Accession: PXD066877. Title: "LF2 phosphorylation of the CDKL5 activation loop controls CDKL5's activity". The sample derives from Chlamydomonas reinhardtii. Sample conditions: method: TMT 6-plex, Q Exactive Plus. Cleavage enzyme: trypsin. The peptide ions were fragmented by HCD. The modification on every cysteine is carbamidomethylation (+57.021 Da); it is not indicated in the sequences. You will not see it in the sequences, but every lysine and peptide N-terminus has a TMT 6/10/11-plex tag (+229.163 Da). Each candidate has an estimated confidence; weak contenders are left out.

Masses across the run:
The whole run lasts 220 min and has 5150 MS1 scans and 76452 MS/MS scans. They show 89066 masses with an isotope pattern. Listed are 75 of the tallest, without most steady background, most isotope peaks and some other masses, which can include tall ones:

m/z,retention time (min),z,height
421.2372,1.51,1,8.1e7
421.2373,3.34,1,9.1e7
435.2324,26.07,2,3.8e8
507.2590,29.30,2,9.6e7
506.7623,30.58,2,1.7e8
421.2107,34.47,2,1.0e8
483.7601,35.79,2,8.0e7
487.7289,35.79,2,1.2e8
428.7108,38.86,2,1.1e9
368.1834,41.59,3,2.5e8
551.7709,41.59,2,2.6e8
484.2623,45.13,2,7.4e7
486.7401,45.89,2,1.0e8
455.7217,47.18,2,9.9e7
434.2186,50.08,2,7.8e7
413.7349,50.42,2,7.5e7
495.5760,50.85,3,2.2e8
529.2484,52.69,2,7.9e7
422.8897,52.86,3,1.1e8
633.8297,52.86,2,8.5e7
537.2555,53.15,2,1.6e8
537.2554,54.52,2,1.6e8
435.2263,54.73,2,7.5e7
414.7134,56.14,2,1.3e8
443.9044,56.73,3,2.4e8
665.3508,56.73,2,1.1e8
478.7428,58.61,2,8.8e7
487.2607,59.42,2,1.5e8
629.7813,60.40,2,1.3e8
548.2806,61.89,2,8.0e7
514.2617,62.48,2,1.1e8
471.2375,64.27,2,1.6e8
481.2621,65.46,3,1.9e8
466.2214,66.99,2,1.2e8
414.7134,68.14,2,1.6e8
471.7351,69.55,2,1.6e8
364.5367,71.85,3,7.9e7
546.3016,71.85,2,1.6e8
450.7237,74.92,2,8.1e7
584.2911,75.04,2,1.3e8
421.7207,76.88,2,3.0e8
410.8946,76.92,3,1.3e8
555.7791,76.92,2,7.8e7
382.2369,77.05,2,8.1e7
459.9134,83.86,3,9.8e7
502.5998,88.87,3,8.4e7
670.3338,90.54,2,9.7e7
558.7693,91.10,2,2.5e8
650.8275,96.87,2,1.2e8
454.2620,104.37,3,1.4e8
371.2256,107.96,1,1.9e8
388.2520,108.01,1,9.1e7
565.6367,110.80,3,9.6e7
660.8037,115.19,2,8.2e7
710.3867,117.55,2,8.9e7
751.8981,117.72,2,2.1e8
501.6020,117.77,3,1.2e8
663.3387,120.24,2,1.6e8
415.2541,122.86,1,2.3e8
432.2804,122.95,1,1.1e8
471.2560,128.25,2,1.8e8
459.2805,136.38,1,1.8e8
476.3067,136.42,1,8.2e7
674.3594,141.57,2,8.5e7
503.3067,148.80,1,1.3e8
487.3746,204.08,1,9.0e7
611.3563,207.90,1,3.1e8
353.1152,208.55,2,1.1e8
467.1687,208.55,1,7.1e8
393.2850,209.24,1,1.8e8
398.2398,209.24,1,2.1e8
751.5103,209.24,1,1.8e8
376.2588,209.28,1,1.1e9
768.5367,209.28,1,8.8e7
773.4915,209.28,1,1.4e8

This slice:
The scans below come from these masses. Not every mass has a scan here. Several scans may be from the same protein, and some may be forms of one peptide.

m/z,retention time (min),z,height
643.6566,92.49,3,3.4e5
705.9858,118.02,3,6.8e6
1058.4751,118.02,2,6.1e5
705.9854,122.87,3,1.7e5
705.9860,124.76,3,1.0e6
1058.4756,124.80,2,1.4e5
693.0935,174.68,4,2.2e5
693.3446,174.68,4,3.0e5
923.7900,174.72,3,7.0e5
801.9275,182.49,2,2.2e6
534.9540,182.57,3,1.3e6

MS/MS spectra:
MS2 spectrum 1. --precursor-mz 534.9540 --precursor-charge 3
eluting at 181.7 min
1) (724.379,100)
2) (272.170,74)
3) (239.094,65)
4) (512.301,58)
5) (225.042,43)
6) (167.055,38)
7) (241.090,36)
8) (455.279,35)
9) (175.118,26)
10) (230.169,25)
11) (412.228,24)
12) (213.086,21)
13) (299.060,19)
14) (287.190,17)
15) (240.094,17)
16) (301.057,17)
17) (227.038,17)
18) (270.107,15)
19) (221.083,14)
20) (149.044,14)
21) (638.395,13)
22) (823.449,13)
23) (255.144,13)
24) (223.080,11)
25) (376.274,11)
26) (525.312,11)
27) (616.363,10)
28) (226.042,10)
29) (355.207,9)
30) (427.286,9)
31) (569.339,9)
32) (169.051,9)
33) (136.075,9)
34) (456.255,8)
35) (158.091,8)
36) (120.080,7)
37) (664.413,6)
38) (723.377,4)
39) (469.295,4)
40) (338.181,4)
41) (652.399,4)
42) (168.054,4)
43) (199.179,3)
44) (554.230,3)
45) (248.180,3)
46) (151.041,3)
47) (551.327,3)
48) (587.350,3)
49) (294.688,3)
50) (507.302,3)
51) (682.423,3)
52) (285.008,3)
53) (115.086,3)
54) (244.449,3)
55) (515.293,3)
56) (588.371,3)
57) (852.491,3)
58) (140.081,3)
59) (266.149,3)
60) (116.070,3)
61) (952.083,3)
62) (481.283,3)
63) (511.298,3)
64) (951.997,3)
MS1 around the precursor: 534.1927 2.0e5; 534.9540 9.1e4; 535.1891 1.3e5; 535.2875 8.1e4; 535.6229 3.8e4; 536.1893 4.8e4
Annotated peaks: 175.118 (y1+ +R); 272.170 (y2+ +P); 554.230 (y4+ +TT(+79.97)); 287.190 (b1+ +G); 455.279 (b3+ +PA); 512.301 (b4+ +G); 724.379 (b6+ +PD); 823.449 (b7+ +V); 158.091 (y1-NH3+); 255.144 (y2-NH3+); 355.207 (y3-H3PO4+); 456.255 (y4-H3PO4+); 569.339 (y5-H3PO4+); 682.423 (y6-H3PO4+); 427.286 (a3+); 213.086 (internal PD); 270.107 (internal GPD); 230.169 (intact tag)
Proposed peptide: GPAGPDVLLTT(+79.97)PR (probable, 95%)

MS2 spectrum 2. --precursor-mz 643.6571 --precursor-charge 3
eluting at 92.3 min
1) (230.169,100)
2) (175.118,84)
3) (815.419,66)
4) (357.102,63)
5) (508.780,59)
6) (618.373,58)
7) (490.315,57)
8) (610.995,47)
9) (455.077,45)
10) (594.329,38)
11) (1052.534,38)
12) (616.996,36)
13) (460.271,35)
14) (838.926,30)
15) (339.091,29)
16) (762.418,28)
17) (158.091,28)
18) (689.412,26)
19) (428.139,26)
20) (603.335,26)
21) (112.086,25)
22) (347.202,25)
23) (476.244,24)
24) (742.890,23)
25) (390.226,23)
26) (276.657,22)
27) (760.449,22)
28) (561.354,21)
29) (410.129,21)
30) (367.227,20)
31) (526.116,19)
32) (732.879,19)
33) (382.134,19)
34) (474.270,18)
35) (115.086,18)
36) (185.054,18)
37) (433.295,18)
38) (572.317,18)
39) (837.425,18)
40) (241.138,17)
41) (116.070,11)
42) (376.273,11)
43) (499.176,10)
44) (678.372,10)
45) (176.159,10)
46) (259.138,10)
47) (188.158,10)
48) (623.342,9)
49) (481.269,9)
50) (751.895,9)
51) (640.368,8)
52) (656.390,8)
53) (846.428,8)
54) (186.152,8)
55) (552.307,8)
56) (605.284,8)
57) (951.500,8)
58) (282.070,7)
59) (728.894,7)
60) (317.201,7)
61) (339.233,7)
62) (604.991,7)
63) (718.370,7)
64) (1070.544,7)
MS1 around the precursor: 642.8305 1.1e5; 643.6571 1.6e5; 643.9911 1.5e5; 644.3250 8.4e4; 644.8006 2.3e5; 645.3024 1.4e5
Annotated peaks: 175.118 (y1+ +R); 347.202 (y3+ +AT); 476.244 (y4+ +E); 605.284 (y5+ +E); 718.370 (y6+ +L); 815.419 (y7+ +P); 367.227 (b1+ +H); 481.269 (b2+ +N); 241.138 (b2++); 552.307 (b3+ +A); 276.657 (b3++); 623.342 (b4+ +A); 390.226 (b5++ +R); 474.270 (b7++ +PA); 158.091 (y1-NH3+); 259.138 (y2-NH3+); 1052.534 (y10-H3PO4+); 732.879 (y14-H3PO4++); 762.418 (b5-NH3+); 508.780 (b8-H3PO4++); 678.372 (b11-H3PO4++); 742.890 (b12-H3PO4++); 339.233 (a1+); 610.995 (precursor-H3PO4+++); 112.086 (imm(R-NH3)); 230.169 (intact tag)
Proposed peptide: HNAARPAS(+79.97)PLEEATR (secure, 99%)

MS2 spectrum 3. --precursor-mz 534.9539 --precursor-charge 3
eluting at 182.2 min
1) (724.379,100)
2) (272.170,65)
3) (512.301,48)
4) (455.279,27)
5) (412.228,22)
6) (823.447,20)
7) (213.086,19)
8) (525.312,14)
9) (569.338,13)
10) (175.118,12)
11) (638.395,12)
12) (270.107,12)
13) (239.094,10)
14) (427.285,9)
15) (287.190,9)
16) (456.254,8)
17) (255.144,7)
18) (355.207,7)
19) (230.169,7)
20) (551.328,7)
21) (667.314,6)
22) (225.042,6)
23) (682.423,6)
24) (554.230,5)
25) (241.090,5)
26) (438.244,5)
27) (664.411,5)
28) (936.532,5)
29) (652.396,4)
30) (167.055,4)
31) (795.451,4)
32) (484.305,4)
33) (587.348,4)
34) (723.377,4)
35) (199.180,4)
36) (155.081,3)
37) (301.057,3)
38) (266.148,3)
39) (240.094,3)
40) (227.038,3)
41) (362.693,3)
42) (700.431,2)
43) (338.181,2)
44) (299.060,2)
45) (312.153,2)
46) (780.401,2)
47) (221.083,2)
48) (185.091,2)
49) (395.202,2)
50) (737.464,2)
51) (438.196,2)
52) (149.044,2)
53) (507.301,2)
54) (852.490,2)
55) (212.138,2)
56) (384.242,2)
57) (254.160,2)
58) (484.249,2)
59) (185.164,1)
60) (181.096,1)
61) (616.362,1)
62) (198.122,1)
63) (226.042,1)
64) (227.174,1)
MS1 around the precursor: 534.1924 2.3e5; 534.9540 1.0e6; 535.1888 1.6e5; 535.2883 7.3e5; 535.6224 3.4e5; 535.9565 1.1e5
The same precursor as scan 1. Recurring here: scan 1's b1+, b3+, b4+, b6+, b7+, y1+, y2+ and y4+.
Annotated peaks: 175.118 (y1+ +R); 272.170 (y2+ +P); 554.230 (y4+ +TT(+79.97)); 667.314 (y5+ +L); 780.401 (y6+ +L); 287.190 (b1+ +G); 384.242 (b2+ +P); 455.279 (b3+ +A); 512.301 (b4+ +G); 724.379 (b6+ +PD); 823.447 (b7+ +V); 936.532 (b8+ +L); 254.160 (y2-H2O+); 255.144 (y2-NH3+); 355.207 (y3-H3PO4+); 456.254 (y4-H3PO4+); 569.338 (y5-H3PO4+); 682.423 (y6-H3PO4+); 427.285 (a3+); 484.305 (a4+); 795.451 (a7+); 155.081 (internal GP); 185.091 (internal PD-CO); 199.180 (internal LL-CO); 213.086 (internal PD); 227.174 (internal LL); 270.107 (internal GPD); 312.153 (internal PDV); 438.196 (internal PAGPD); 230.169 (intact tag)
Proposed peptide: GPAGPDVLLTT(+79.97)PR (secure, 98%)

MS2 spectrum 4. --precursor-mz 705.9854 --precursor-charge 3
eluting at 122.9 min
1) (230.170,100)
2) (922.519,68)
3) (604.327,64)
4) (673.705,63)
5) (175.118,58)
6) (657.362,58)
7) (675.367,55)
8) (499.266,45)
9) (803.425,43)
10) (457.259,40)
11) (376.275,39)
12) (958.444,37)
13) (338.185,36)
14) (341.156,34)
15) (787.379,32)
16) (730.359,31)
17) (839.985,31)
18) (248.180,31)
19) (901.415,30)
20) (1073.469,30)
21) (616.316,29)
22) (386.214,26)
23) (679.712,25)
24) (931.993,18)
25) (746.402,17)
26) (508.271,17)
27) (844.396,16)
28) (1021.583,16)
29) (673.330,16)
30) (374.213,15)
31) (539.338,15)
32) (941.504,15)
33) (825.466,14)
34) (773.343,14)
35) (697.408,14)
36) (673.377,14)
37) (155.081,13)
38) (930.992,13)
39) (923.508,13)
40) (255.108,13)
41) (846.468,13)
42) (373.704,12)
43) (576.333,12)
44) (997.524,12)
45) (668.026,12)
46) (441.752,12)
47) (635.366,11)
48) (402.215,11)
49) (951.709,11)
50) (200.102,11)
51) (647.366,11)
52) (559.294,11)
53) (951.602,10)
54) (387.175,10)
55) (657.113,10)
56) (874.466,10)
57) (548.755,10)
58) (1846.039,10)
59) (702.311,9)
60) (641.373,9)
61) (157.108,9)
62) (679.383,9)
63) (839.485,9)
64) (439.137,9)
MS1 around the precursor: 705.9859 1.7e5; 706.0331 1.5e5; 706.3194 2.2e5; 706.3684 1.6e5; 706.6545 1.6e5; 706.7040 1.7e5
Annotated peaks: 175.118 (y1+ +R); 374.213 (y3+ +AQ); 559.294 (y6+ +GGA); 616.316 (y7+ +G); 673.330 (y8+ +G); 730.359 (y9+ +G); 787.379 (y10+ +G); 958.444 (y13+ +GGG); 1073.469 (y14+ +N(+0.98)); 702.311 (b4+); 773.343 (b5+ +A); 901.415 (b7+ +AG); 157.108 (y1-H2O+); 457.259 (b3-H3PO4+); 604.327 (b4-H3PO4+); 675.367 (b5-H3PO4+); 746.402 (b6-H3PO4+); 803.425 (b7-H3PO4+); 874.466 (b8-H3PO4+); 200.102 (internal AAG); 230.170 (intact tag)
Proposed peptide: S(+79.97)ASFAAGAAN(+0.98)GGGGGGGGGAAQR (probable, 90%)

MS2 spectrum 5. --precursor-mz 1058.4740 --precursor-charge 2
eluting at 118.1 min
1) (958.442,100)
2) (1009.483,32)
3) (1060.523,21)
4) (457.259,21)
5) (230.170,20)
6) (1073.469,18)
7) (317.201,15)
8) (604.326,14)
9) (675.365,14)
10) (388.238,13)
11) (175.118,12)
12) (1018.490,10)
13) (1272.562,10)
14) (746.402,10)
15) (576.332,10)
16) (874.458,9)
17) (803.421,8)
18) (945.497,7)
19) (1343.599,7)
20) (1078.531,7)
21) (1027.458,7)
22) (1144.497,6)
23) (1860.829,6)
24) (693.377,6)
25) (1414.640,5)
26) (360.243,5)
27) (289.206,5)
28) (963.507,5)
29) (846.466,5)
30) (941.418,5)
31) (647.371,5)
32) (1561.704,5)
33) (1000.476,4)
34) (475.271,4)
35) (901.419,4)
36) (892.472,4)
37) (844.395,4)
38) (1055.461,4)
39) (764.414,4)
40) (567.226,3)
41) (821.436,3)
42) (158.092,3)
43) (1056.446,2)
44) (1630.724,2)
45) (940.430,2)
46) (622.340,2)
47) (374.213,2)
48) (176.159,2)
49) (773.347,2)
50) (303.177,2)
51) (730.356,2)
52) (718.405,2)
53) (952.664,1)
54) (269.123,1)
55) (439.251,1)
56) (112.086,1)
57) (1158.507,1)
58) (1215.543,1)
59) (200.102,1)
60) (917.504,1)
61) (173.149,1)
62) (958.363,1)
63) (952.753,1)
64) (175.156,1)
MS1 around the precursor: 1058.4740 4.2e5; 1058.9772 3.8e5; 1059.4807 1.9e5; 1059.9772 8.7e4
The same neutral mass as scan 4, at another charge, but 5 min earlier. A modification may sit on another residue here, which would move the fragments between the two sites. Recurring here: that scan's b5+, y1+, y3+, y9+, y13+ and y14+.
Annotated peaks: 175.118 (y1+ +R); 303.177 (y2+ +Q); 374.213 (y3+ +A); 730.356 (y9+); 958.442 (y13+); 1073.469 (y14+ +N(+0.98)); 1144.497 (y15+ +A); 1343.599 (y18+ +AGA); 1414.640 (y19+ +A); 1561.704 (y20+ +F); 317.201 (b1+ +S); 388.238 (b2+ +A); 773.347 (b5+ +S(+79.97)FA); 1158.507 (b10+); 158.092 (y1-NH3+); 941.418 (y13-NH3+); 1056.446 (y14-NH3+); 1630.724 (y21-H3PO4+); 457.259 (b3-H3PO4+); 604.326 (b4-H3PO4+); 675.365 (b5-H3PO4+); 746.402 (b6-H3PO4+); 803.421 (b7-H3PO4+); 874.458 (b8-H3PO4+); 945.497 (b9-H3PO4+); 1060.523 (b10-H3PO4+); 289.206 (a1+); 360.243 (a2+); 1009.483 (precursor-H3PO4++); 200.102 (internal AQ); 112.086 (imm(R-NH3)); 230.170 (intact tag)
Proposed peptide: SAS(+79.97)FAAGAAN(+0.98)GGGGGGGGGAAQR (probable, 90%)

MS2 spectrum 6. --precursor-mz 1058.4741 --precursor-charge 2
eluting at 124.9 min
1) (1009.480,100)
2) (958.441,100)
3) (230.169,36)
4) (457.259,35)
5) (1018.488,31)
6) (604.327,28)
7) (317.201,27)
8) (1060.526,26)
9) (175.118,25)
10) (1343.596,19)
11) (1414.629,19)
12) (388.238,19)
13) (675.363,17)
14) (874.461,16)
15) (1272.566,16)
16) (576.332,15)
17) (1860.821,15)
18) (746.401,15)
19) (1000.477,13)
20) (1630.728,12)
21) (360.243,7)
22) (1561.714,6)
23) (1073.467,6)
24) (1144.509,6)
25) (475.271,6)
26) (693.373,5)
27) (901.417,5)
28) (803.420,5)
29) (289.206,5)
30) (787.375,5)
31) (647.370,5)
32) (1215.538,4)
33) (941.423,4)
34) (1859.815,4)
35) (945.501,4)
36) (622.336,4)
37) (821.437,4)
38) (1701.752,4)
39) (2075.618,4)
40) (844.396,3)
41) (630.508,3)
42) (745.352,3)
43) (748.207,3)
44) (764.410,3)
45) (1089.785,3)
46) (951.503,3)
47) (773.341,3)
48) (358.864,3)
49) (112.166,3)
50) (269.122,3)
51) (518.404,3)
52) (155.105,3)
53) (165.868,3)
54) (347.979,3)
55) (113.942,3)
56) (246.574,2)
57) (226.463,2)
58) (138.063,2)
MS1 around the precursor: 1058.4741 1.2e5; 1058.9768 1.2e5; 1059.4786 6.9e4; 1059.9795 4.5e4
The same precursor as scan 5, but 7 min later. Shared peaks include that scan's b5+, y1+, y13+, y14+, y15+, y18+, y19+ and y20+.
Annotated peaks: 175.118 (y1+ +R); 787.375 (y10+); 958.441 (y13+ +GGG); 1073.467 (y14+ +N(+0.98)); 1144.509 (y15+ +A); 1343.596 (y18+ +AGA); 1414.629 (y19+ +A); 1561.714 (y20+ +F); 317.201 (b1+ +S); 388.238 (b2+ +A); 773.341 (b5+ +S(+79.97)FA); 844.396 (b6+ +A); 901.417 (b7+ +G); 1215.538 (b11+); 1272.566 (b12+ +G); 941.423 (y13-NH3+); 1630.728 (y21-H3PO4+); 1701.752 (y22-H3PO4+); 457.259 (b3-H3PO4+); 604.327 (b4-H3PO4+); 675.363 (b5-H3PO4+); 746.401 (b6-H3PO4+); 803.420 (b7-H3PO4+); 874.461 (b8-H3PO4+); 945.501 (b9-H3PO4+); 1060.526 (b10-H3PO4+); 289.206 (a1+); 360.243 (a2+); 1009.480 (precursor-H3PO4++); 230.169 (intact tag)
Proposed peptide: SAS(+79.97)FAAGAAN(+0.98)GGGGGGGGGAAQR (probable, 90%)

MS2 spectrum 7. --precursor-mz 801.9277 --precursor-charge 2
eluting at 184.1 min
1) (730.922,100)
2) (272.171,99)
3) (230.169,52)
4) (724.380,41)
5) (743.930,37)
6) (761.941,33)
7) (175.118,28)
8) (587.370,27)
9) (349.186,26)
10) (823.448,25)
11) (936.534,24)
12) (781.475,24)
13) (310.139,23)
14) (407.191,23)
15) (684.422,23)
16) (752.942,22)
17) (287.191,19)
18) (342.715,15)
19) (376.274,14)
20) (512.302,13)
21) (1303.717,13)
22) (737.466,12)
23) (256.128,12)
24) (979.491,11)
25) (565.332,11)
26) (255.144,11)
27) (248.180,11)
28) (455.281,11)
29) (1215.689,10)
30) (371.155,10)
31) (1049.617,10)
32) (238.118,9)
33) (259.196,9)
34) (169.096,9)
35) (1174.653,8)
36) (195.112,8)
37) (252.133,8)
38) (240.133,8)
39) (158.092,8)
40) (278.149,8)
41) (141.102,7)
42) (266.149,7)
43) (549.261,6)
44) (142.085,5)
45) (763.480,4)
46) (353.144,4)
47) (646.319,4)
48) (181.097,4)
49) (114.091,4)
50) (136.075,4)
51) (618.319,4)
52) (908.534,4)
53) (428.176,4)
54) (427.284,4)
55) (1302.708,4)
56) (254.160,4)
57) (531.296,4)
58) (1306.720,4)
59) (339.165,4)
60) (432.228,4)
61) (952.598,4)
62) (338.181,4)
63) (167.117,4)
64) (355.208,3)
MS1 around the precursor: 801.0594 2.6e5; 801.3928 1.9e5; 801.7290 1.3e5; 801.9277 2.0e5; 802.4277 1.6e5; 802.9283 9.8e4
Same neutral mass as scan 1, at another charge, but 2 min later. The peaks in common include scan 1's b1+, b3+, b4+, b6+, b7+, y1+ and y2+.
Annotated peaks: 175.118 (y1+ +R); 272.171 (y2+ +P); 287.191 (b1+ +G); 455.281 (b3+ +PA); 512.302 (b4+ +G); 724.380 (b6+ +PD); 823.448 (b7+ +V); 936.534 (b8+ +L); 1049.617 (b9+ +L); 158.092 (y1-NH3+); 254.160 (y2-H2O+); 255.144 (y2-NH3+); 355.208 (y3-H3PO4+); 259.196 (a1+); 427.284 (a3+); 908.534 (a8+); 752.942 (precursor-H3PO4++); 230.169 (intact tag)
Proposed peptide: GPAGPDVLLTT(+79.97)PR (probable, 95%)

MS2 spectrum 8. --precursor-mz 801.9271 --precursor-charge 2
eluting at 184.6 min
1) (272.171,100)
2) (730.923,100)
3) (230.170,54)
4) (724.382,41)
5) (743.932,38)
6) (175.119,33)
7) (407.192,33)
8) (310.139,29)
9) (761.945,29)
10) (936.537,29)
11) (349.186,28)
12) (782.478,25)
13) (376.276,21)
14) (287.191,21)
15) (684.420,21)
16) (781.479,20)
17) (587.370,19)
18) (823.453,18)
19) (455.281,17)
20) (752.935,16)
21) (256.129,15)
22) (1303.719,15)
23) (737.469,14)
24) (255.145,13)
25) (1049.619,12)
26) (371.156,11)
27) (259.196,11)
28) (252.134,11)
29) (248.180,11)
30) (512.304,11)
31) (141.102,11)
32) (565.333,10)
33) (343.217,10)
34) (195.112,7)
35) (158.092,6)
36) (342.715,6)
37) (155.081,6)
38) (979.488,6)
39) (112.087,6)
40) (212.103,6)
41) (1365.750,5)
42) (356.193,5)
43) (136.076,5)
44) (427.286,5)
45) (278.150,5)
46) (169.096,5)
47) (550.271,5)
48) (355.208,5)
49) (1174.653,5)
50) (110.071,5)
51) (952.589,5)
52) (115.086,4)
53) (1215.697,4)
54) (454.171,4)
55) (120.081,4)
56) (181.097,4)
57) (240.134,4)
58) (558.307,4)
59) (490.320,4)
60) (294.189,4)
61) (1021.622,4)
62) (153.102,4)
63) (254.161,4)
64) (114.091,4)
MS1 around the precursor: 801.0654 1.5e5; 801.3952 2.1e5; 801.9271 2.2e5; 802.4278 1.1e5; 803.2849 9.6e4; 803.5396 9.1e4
The same neutral mass as scan 3, at another charge, but 2 min later. Recurring here: scan 3's b1+, b3+, b4+, b6+, b7+, b8+, y1+ and y2+.
Annotated peaks: 175.119 (y1+ +R); 272.171 (y2+ +P); 287.191 (b1+ +G); 455.281 (b3+ +PA); 512.304 (b4+ +G); 724.382 (b6+ +PD); 823.453 (b7+ +V); 936.537 (b8+ +L); 1049.619 (b9+ +L); 158.092 (y1-NH3+); 254.161 (y2-H2O+); 255.145 (y2-NH3+); 355.208 (y3-H3PO4+); 259.196 (a1+); 427.286 (a3+); 1021.622 (a9+); 752.935 (precursor-H3PO4++); 112.087 (imm(R-NH3)); 230.170 (intact tag)
Proposed peptide: GPAGPDVLLTT(+79.97)PR (probable, 95%)

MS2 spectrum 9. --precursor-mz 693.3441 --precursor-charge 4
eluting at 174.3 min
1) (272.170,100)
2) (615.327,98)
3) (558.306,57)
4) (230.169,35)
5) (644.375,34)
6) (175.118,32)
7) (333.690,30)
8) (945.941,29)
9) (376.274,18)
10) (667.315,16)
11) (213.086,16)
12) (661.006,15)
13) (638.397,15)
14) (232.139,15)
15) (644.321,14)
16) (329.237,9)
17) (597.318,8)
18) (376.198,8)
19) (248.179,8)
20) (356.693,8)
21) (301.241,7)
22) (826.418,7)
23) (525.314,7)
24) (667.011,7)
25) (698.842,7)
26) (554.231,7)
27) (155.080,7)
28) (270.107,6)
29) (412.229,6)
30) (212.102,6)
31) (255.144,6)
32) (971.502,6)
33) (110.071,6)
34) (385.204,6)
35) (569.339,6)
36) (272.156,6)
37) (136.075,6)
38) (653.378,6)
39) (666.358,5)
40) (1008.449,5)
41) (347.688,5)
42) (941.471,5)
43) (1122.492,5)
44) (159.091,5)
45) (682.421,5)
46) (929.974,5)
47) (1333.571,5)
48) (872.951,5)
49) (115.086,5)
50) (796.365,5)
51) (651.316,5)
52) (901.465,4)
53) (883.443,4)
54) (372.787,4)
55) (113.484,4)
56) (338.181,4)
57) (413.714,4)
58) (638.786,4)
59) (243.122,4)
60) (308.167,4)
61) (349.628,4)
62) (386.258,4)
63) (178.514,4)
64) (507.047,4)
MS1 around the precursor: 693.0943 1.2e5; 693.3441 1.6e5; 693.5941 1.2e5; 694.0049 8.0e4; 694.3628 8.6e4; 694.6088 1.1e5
Annotated peaks: 175.118 (y1+ +R); 272.170 (y2+ +P); 554.231 (y4+ +TT(+79.97)); 667.315 (y5+ +L); 329.237 (b1+ +V); 386.258 (b2+ +G); 558.306 (b4+ +GD); 615.327 (b5+ +G); 826.418 (b8+ +PGG); 883.443 (b9+ +G); 698.842 (b15++); 945.941 (b21++); 255.144 (y2-NH3+); 569.339 (y5-H3PO4+); 682.421 (y6-H3PO4+); 597.318 (b5-H2O+); 301.241 (a1+); 155.080 (internal GP); 212.102 (internal GPG); 213.086 (internal PD); 270.107 (internal DGP); 230.169 (intact tag)
Proposed peptide: VGGDGPGGGGGGADRGPAGPDVLLTT(+79.97)PR picked at isotope +1 (probable, 85%); alternatively VGGDGPGGGGGGADRGPAGPDVLLT(+79.97)TPR picked at isotope +1 (outside chance, 5%)

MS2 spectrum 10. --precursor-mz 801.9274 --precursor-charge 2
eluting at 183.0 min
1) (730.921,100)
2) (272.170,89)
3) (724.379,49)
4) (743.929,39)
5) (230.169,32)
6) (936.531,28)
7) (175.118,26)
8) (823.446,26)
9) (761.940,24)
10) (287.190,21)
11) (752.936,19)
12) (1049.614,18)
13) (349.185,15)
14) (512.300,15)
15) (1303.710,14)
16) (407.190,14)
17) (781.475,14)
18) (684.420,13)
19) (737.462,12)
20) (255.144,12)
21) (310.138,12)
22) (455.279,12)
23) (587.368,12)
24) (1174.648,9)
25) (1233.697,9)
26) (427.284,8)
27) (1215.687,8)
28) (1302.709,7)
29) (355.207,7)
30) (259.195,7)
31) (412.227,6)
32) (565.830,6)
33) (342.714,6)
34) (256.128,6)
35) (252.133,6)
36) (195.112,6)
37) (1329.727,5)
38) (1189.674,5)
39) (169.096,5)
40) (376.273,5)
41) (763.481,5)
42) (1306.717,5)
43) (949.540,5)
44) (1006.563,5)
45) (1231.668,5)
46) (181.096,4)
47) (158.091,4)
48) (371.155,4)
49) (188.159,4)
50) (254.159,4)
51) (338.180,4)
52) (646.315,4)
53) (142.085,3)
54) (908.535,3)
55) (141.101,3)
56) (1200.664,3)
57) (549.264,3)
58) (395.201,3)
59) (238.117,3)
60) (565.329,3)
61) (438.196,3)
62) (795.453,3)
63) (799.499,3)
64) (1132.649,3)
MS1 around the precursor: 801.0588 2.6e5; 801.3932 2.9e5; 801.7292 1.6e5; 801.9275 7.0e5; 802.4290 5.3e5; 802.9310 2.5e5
The same neutral mass as scan 1, in a different charge state. The peaks in common include that scan's b1+, b3+, b4+, b6+, b7+, y1+ and y2+.
Annotated peaks: 175.118 (y1+ +R); 272.170 (y2+ +P); 287.190 (b1+ +G); 455.279 (b3+ +PA); 512.300 (b4+ +G); 724.379 (b6+ +PD); 823.446 (b7+ +V); 936.531 (b8+ +L); 1049.614 (b9+ +L); 158.091 (y1-NH3+); 254.159 (y2-H2O+); 255.144 (y2-NH3+); 355.207 (y3-H3PO4+); 1132.649 (b10-H2O+); 1233.697 (b11-H3PO4+); 259.195 (a1+); 427.284 (a3+); 795.453 (a7+); 908.535 (a8+); 752.936 (precursor-H3PO4++); 141.101 (internal PA-CO); 169.096 (internal PA); 438.196 (internal PAGPD); 230.169 (intact tag)
Proposed peptide: GPAGPDVLLTT(+79.97)PR (secure, 98%)

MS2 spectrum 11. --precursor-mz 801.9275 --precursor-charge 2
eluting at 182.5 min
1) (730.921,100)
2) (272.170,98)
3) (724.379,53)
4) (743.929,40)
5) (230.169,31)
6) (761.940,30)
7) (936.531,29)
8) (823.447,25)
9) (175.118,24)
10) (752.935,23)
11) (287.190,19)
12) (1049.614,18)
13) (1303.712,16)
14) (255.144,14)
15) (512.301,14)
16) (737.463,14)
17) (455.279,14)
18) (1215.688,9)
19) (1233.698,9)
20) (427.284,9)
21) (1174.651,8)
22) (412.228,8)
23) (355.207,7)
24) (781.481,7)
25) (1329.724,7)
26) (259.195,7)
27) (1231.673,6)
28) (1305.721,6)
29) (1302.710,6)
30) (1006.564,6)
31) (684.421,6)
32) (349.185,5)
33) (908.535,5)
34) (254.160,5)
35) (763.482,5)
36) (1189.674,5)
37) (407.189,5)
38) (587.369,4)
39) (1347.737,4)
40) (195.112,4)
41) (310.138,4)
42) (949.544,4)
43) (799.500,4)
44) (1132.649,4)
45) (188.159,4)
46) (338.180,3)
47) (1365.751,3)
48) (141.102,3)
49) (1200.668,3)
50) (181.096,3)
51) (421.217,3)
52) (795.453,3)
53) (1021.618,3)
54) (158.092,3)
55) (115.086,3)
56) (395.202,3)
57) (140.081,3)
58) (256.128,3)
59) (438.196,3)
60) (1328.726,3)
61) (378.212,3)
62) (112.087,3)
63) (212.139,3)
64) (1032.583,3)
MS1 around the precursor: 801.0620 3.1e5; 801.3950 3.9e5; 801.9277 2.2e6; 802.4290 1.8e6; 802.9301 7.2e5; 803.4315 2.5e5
The same precursor as scan 10. Shared peaks include scan 10's b3+, b4+, b6+, b7+, b8+, b9+, y1+ and y2+.
Annotated peaks: 175.118 (y1+ +R); 272.170 (y2+ +P); 287.190 (b1+ +G); 455.279 (b3+ +PA); 512.301 (b4+ +G); 724.379 (b6+ +PD); 823.447 (b7+ +V); 936.531 (b8+ +L); 1049.614 (b9+ +L); 158.092 (y1-NH3+); 254.160 (y2-H2O+); 255.144 (y2-NH3+); 355.207 (y3-H3PO4+); 1132.649 (b10-H2O+); 1233.698 (b11-H3PO4+); 259.195 (a1+); 427.284 (a3+); 795.453 (a7+); 908.535 (a8+); 1021.618 (a9+); 752.935 (precursor-H3PO4++); 438.196 (internal PAGPD); 112.087 (imm(R-NH3)); 230.169 (intact tag)
Proposed peptide: GPAGPDVLLTT(+79.97)PR (secure, 98%)

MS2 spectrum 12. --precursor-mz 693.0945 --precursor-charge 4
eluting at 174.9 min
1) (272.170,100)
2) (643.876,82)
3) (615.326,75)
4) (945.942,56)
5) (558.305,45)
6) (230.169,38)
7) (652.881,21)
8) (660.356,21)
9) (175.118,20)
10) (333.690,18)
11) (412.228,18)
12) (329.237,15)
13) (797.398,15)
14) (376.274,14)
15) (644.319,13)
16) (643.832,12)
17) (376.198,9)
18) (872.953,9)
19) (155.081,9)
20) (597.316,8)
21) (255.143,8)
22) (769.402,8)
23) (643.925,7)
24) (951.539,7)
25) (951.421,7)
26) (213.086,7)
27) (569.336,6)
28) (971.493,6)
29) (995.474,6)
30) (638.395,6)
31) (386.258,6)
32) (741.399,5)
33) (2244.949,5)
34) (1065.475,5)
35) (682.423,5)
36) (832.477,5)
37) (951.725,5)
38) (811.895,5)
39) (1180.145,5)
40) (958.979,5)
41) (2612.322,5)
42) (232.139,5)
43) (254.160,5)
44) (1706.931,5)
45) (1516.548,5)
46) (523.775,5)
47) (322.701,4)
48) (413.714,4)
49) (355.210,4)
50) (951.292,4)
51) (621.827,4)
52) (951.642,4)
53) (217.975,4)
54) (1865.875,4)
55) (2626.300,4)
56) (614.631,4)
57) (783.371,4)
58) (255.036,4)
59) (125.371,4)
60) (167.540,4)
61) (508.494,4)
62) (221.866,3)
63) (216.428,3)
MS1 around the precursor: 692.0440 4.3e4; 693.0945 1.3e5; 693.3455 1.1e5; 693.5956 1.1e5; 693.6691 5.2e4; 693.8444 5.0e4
Annotated peaks: 175.118 (y1+ +R); 272.170 (y2+ +P); 329.237 (b1+ +V); 386.258 (b2+ +G); 558.305 (b4+ +GD); 615.326 (b5+ +G); 769.402 (b7+ +PG); 945.942 (b21++); 995.474 (b22++ +V); 254.160 (y2-H2O+); 255.143 (y2-NH3+); 355.210 (y3-H3PO4+); 569.336 (y5-H3PO4+); 682.423 (y6-H3PO4+); 597.316 (b5-H2O+); 741.399 (a7+); 155.081 (internal GP); 213.086 (internal PD); 230.169 (intact tag)
Proposed peptide: VGGDGPGGGGGGADRGPAGPDVLLTT(+79.97)PR (probable, 90%)

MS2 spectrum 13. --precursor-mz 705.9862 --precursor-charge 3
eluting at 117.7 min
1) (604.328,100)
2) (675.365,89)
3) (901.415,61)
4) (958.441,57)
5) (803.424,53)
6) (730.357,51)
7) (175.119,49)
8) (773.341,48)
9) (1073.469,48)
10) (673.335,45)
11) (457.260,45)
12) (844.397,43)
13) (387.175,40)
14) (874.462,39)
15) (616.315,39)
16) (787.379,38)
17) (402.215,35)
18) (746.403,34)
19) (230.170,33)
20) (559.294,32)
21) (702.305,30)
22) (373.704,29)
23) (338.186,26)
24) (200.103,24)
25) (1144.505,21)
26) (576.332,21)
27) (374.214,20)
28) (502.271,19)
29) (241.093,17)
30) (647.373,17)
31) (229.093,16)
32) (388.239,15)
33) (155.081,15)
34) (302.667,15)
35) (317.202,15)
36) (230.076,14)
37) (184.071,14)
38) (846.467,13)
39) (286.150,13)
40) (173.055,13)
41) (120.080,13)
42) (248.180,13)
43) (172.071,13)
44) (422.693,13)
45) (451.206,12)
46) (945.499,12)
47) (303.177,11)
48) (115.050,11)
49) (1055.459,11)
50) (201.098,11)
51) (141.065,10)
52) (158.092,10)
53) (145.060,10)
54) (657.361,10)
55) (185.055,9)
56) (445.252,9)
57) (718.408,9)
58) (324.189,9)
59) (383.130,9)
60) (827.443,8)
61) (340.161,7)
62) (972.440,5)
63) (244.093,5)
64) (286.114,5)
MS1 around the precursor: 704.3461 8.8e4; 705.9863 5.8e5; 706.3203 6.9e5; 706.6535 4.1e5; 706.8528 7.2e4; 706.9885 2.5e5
The same precursor as scan 4, but 5 min earlier. A modification may sit on another residue here, which would move the fragments between the two sites. The peaks in common include scan 4's y3+, y6+, y7+, y8+, y9+, y10+, y13+ and y14+.
Annotated peaks: 175.119 (y1+ +R); 303.177 (y2+ +Q); 374.214 (y3+ +A); 445.252 (y4+ +A); 502.271 (y5+ +G); 559.294 (y6+ +G); 616.315 (y7+ +G); 673.335 (y8+ +G); 730.357 (y9+ +G); 787.379 (y10+ +G); 844.397 (y11+ +G); 958.441 (y13+ +GG); 1073.469 (y14+ +N(+0.98)); 1144.505 (y15+ +A); 317.202 (b1+ +S); 388.239 (b2+ +A); 702.305 (b4+ +S(+79.97)F); 773.341 (b5+ +A); 972.440 (b8+ +AGA); 158.092 (y1-NH3+); 286.150 (y2-NH3+); 457.260 (b3-H3PO4+); 604.328 (b4-H3PO4+); 675.365 (b5-H3PO4+); 746.403 (b6-H3PO4+); 803.424 (b7-H3PO4+); 874.462 (b8-H3PO4+); 945.499 (b9-H3PO4+); 115.050 (internal GG); 145.060 (internal N(+0.98)G-CO); 172.071 (internal GGG); 173.055 (internal N(+0.98)G); 200.103 (internal AQ); 229.093 (internal GGGG); 230.076 (internal N(+0.98)GG); 244.093 (internal AN(+0.98)G); 120.080 (imm(F)); 230.170 (intact tag)
Proposed peptide: SAS(+79.97)FAAGAAN(+0.98)GGGGGGGGGAAQR (probable, 90%)

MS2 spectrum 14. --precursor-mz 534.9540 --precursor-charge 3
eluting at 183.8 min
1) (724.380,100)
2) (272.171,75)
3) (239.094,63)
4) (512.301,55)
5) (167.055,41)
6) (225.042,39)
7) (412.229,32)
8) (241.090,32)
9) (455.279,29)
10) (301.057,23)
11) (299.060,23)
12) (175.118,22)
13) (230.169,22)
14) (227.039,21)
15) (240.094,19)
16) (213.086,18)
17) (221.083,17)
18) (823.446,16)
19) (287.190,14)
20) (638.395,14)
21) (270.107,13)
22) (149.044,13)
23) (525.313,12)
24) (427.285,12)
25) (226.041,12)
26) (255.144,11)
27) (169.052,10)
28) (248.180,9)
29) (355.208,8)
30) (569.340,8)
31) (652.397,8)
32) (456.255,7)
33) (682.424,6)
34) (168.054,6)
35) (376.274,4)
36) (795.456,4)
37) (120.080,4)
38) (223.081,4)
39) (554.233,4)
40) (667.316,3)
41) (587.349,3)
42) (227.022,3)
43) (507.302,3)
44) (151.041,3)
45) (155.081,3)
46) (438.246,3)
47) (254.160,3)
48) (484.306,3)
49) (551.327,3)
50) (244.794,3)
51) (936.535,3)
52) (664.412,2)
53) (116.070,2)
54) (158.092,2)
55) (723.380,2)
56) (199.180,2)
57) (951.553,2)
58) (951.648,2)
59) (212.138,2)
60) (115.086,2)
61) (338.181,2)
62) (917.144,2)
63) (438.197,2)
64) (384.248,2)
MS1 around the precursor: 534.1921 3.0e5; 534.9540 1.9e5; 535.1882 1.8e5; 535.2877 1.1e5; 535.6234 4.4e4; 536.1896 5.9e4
Same precursor as scan 1, but 2 min later. The peaks in common include that scan's b1+, b3+, b4+, b6+, b7+, y1+, y2+ and y4+.
Annotated peaks: 175.118 (y1+ +R); 272.171 (y2+ +P); 554.233 (y4+ +TT(+79.97)); 667.316 (y5+ +L); 287.190 (b1+ +G); 384.248 (b2+ +P); 455.279 (b3+ +A); 512.301 (b4+ +G); 724.380 (b6+ +PD); 823.446 (b7+ +V); 936.535 (b8+ +L); 158.092 (y1-NH3+); 254.160 (y2-H2O+); 255.144 (y2-NH3+); 355.208 (y3-H3PO4+); 456.255 (y4-H3PO4+); 569.340 (y5-H3PO4+); 682.424 (y6-H3PO4+); 427.285 (a3+); 484.306 (a4+); 795.456 (a7+); 155.081 (internal GP); 213.086 (internal PD); 270.107 (internal GPD); 438.197 (internal PAGPD); 230.169 (intact tag)
Proposed peptide: GPAGPDVLLTT(+79.97)PR (secure, 98%)

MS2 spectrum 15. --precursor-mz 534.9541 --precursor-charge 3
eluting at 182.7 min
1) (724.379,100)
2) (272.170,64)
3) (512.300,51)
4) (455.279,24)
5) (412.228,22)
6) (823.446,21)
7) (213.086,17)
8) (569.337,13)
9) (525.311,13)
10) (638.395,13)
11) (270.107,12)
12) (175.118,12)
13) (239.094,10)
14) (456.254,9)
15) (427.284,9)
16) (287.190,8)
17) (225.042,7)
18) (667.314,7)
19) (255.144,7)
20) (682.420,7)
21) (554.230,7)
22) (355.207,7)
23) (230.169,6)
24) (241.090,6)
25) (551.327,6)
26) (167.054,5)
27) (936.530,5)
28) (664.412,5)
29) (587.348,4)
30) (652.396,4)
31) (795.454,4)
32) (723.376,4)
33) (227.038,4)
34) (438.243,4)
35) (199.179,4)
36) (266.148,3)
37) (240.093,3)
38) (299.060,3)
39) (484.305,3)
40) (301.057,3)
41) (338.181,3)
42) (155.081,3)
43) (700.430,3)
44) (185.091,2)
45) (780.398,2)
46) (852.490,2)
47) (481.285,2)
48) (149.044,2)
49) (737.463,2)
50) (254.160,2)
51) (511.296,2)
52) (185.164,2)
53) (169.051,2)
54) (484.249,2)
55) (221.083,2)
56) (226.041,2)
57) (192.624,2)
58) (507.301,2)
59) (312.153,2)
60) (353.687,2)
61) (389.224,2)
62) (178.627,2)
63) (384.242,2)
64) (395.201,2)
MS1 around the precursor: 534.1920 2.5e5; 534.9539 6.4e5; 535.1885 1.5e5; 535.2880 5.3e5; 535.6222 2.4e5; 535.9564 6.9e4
The same neutral mass as scan 11, at another charge and at about the same time. The peaks in common include that scan's b1+, b3+, b4+, b6+, b7+, b8+, y1+ and y2+.
Annotated peaks: 175.118 (y1+ +R); 272.170 (y2+ +P); 554.230 (y4+ +TT(+79.97)); 667.314 (y5+ +L); 780.398 (y6+ +L); 287.190 (b1+ +G); 384.242 (b2+ +P); 455.279 (b3+ +A); 512.300 (b4+ +G); 724.379 (b6+ +PD); 823.446 (b7+ +V); 936.530 (b8+ +L); 254.160 (y2-H2O+); 255.144 (y2-NH3+); 355.207 (y3-H3PO4+); 456.254 (y4-H3PO4+); 569.337 (y5-H3PO4+); 682.420 (y6-H3PO4+); 427.284 (a3+); 484.305 (a4+); 795.454 (a7+); 155.081 (internal GP); 185.091 (internal PD-CO); 213.086 (internal PD); 270.107 (internal GPD); 312.153 (internal PDV); 230.169 (intact tag)
Proposed peptide: GPAGPDVLLTT(+79.97)PR (secure, 98%)

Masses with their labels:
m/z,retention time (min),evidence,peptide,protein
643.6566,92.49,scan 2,HNAARPAS(+79.97)PLEEATR,Cilia- and flagella-associated protein 43 (A0A2K3DHL8)
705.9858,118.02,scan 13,SAS(+79.97)FAAGAAN(+0.98)GGGGGGGGGAAQR,Cilia- and flagella-associated protein 43 (A0A2K3DHL8)
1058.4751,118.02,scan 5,SAS(+79.97)FAAGAAN(+0.98)GGGGGGGGGAAQR,Cilia- and flagella-associated protein 43 (A0A2K3DHL8)
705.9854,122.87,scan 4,S(+79.97)ASFAAGAAN(+0.98)GGGGGGGGGAAQR,Cilia- and flagella-associated protein 43 (A0A2K3DHL8)
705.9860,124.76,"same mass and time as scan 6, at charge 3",SAS(+79.97)FAAGAAN(+0.98)GGGGGGGGGAAQR,Cilia- and flagella-associated protein 43 (A0A2K3DHL8)
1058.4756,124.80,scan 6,SAS(+79.97)FAAGAAN(+0.98)GGGGGGGGGAAQR,Cilia- and flagella-associated protein 43 (A0A2K3DHL8)
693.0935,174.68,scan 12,VGGDGPGGGGGGADRGPAGPDVLLTT(+79.97)PR,Cilia- and flagella-associated protein 43 (A0A2K3DHL8)
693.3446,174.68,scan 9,VGGDGPGGGGGGADRGPAGPDVLLTT(+79.97)PR picked at isotope +1 (site uncertain),Cilia- and flagella-associated protein 43 (A0A2K3DHL8)
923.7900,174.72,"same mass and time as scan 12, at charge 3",VGGDGPGGGGGGADRGPAGPDVLLTT(+79.97)PR,Cilia- and flagella-associated protein 43 (A0A2K3DHL8)
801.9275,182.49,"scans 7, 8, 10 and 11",GPAGPDVLLTT(+79.97)PR,Cilia- and flagella-associated protein 43 (A0A2K3DHL8)
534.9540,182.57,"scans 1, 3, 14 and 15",GPAGPDVLLTT(+79.97)PR,Cilia- and flagella-associated protein 43 (A0A2K3DHL8)

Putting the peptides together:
- Scans 1, 2, 3, 4, 5, 6, 7, 8, 9, 10, 11, 12, 13, 14 and 15: 4 peptides of Cilia- and flagella-associated protein 43 (CHLRE_08g374700v5, A0A2K3DHL8). These scans cover residues 1915-1942, 1969-1983 and 2017-2039 of its 2630 residues.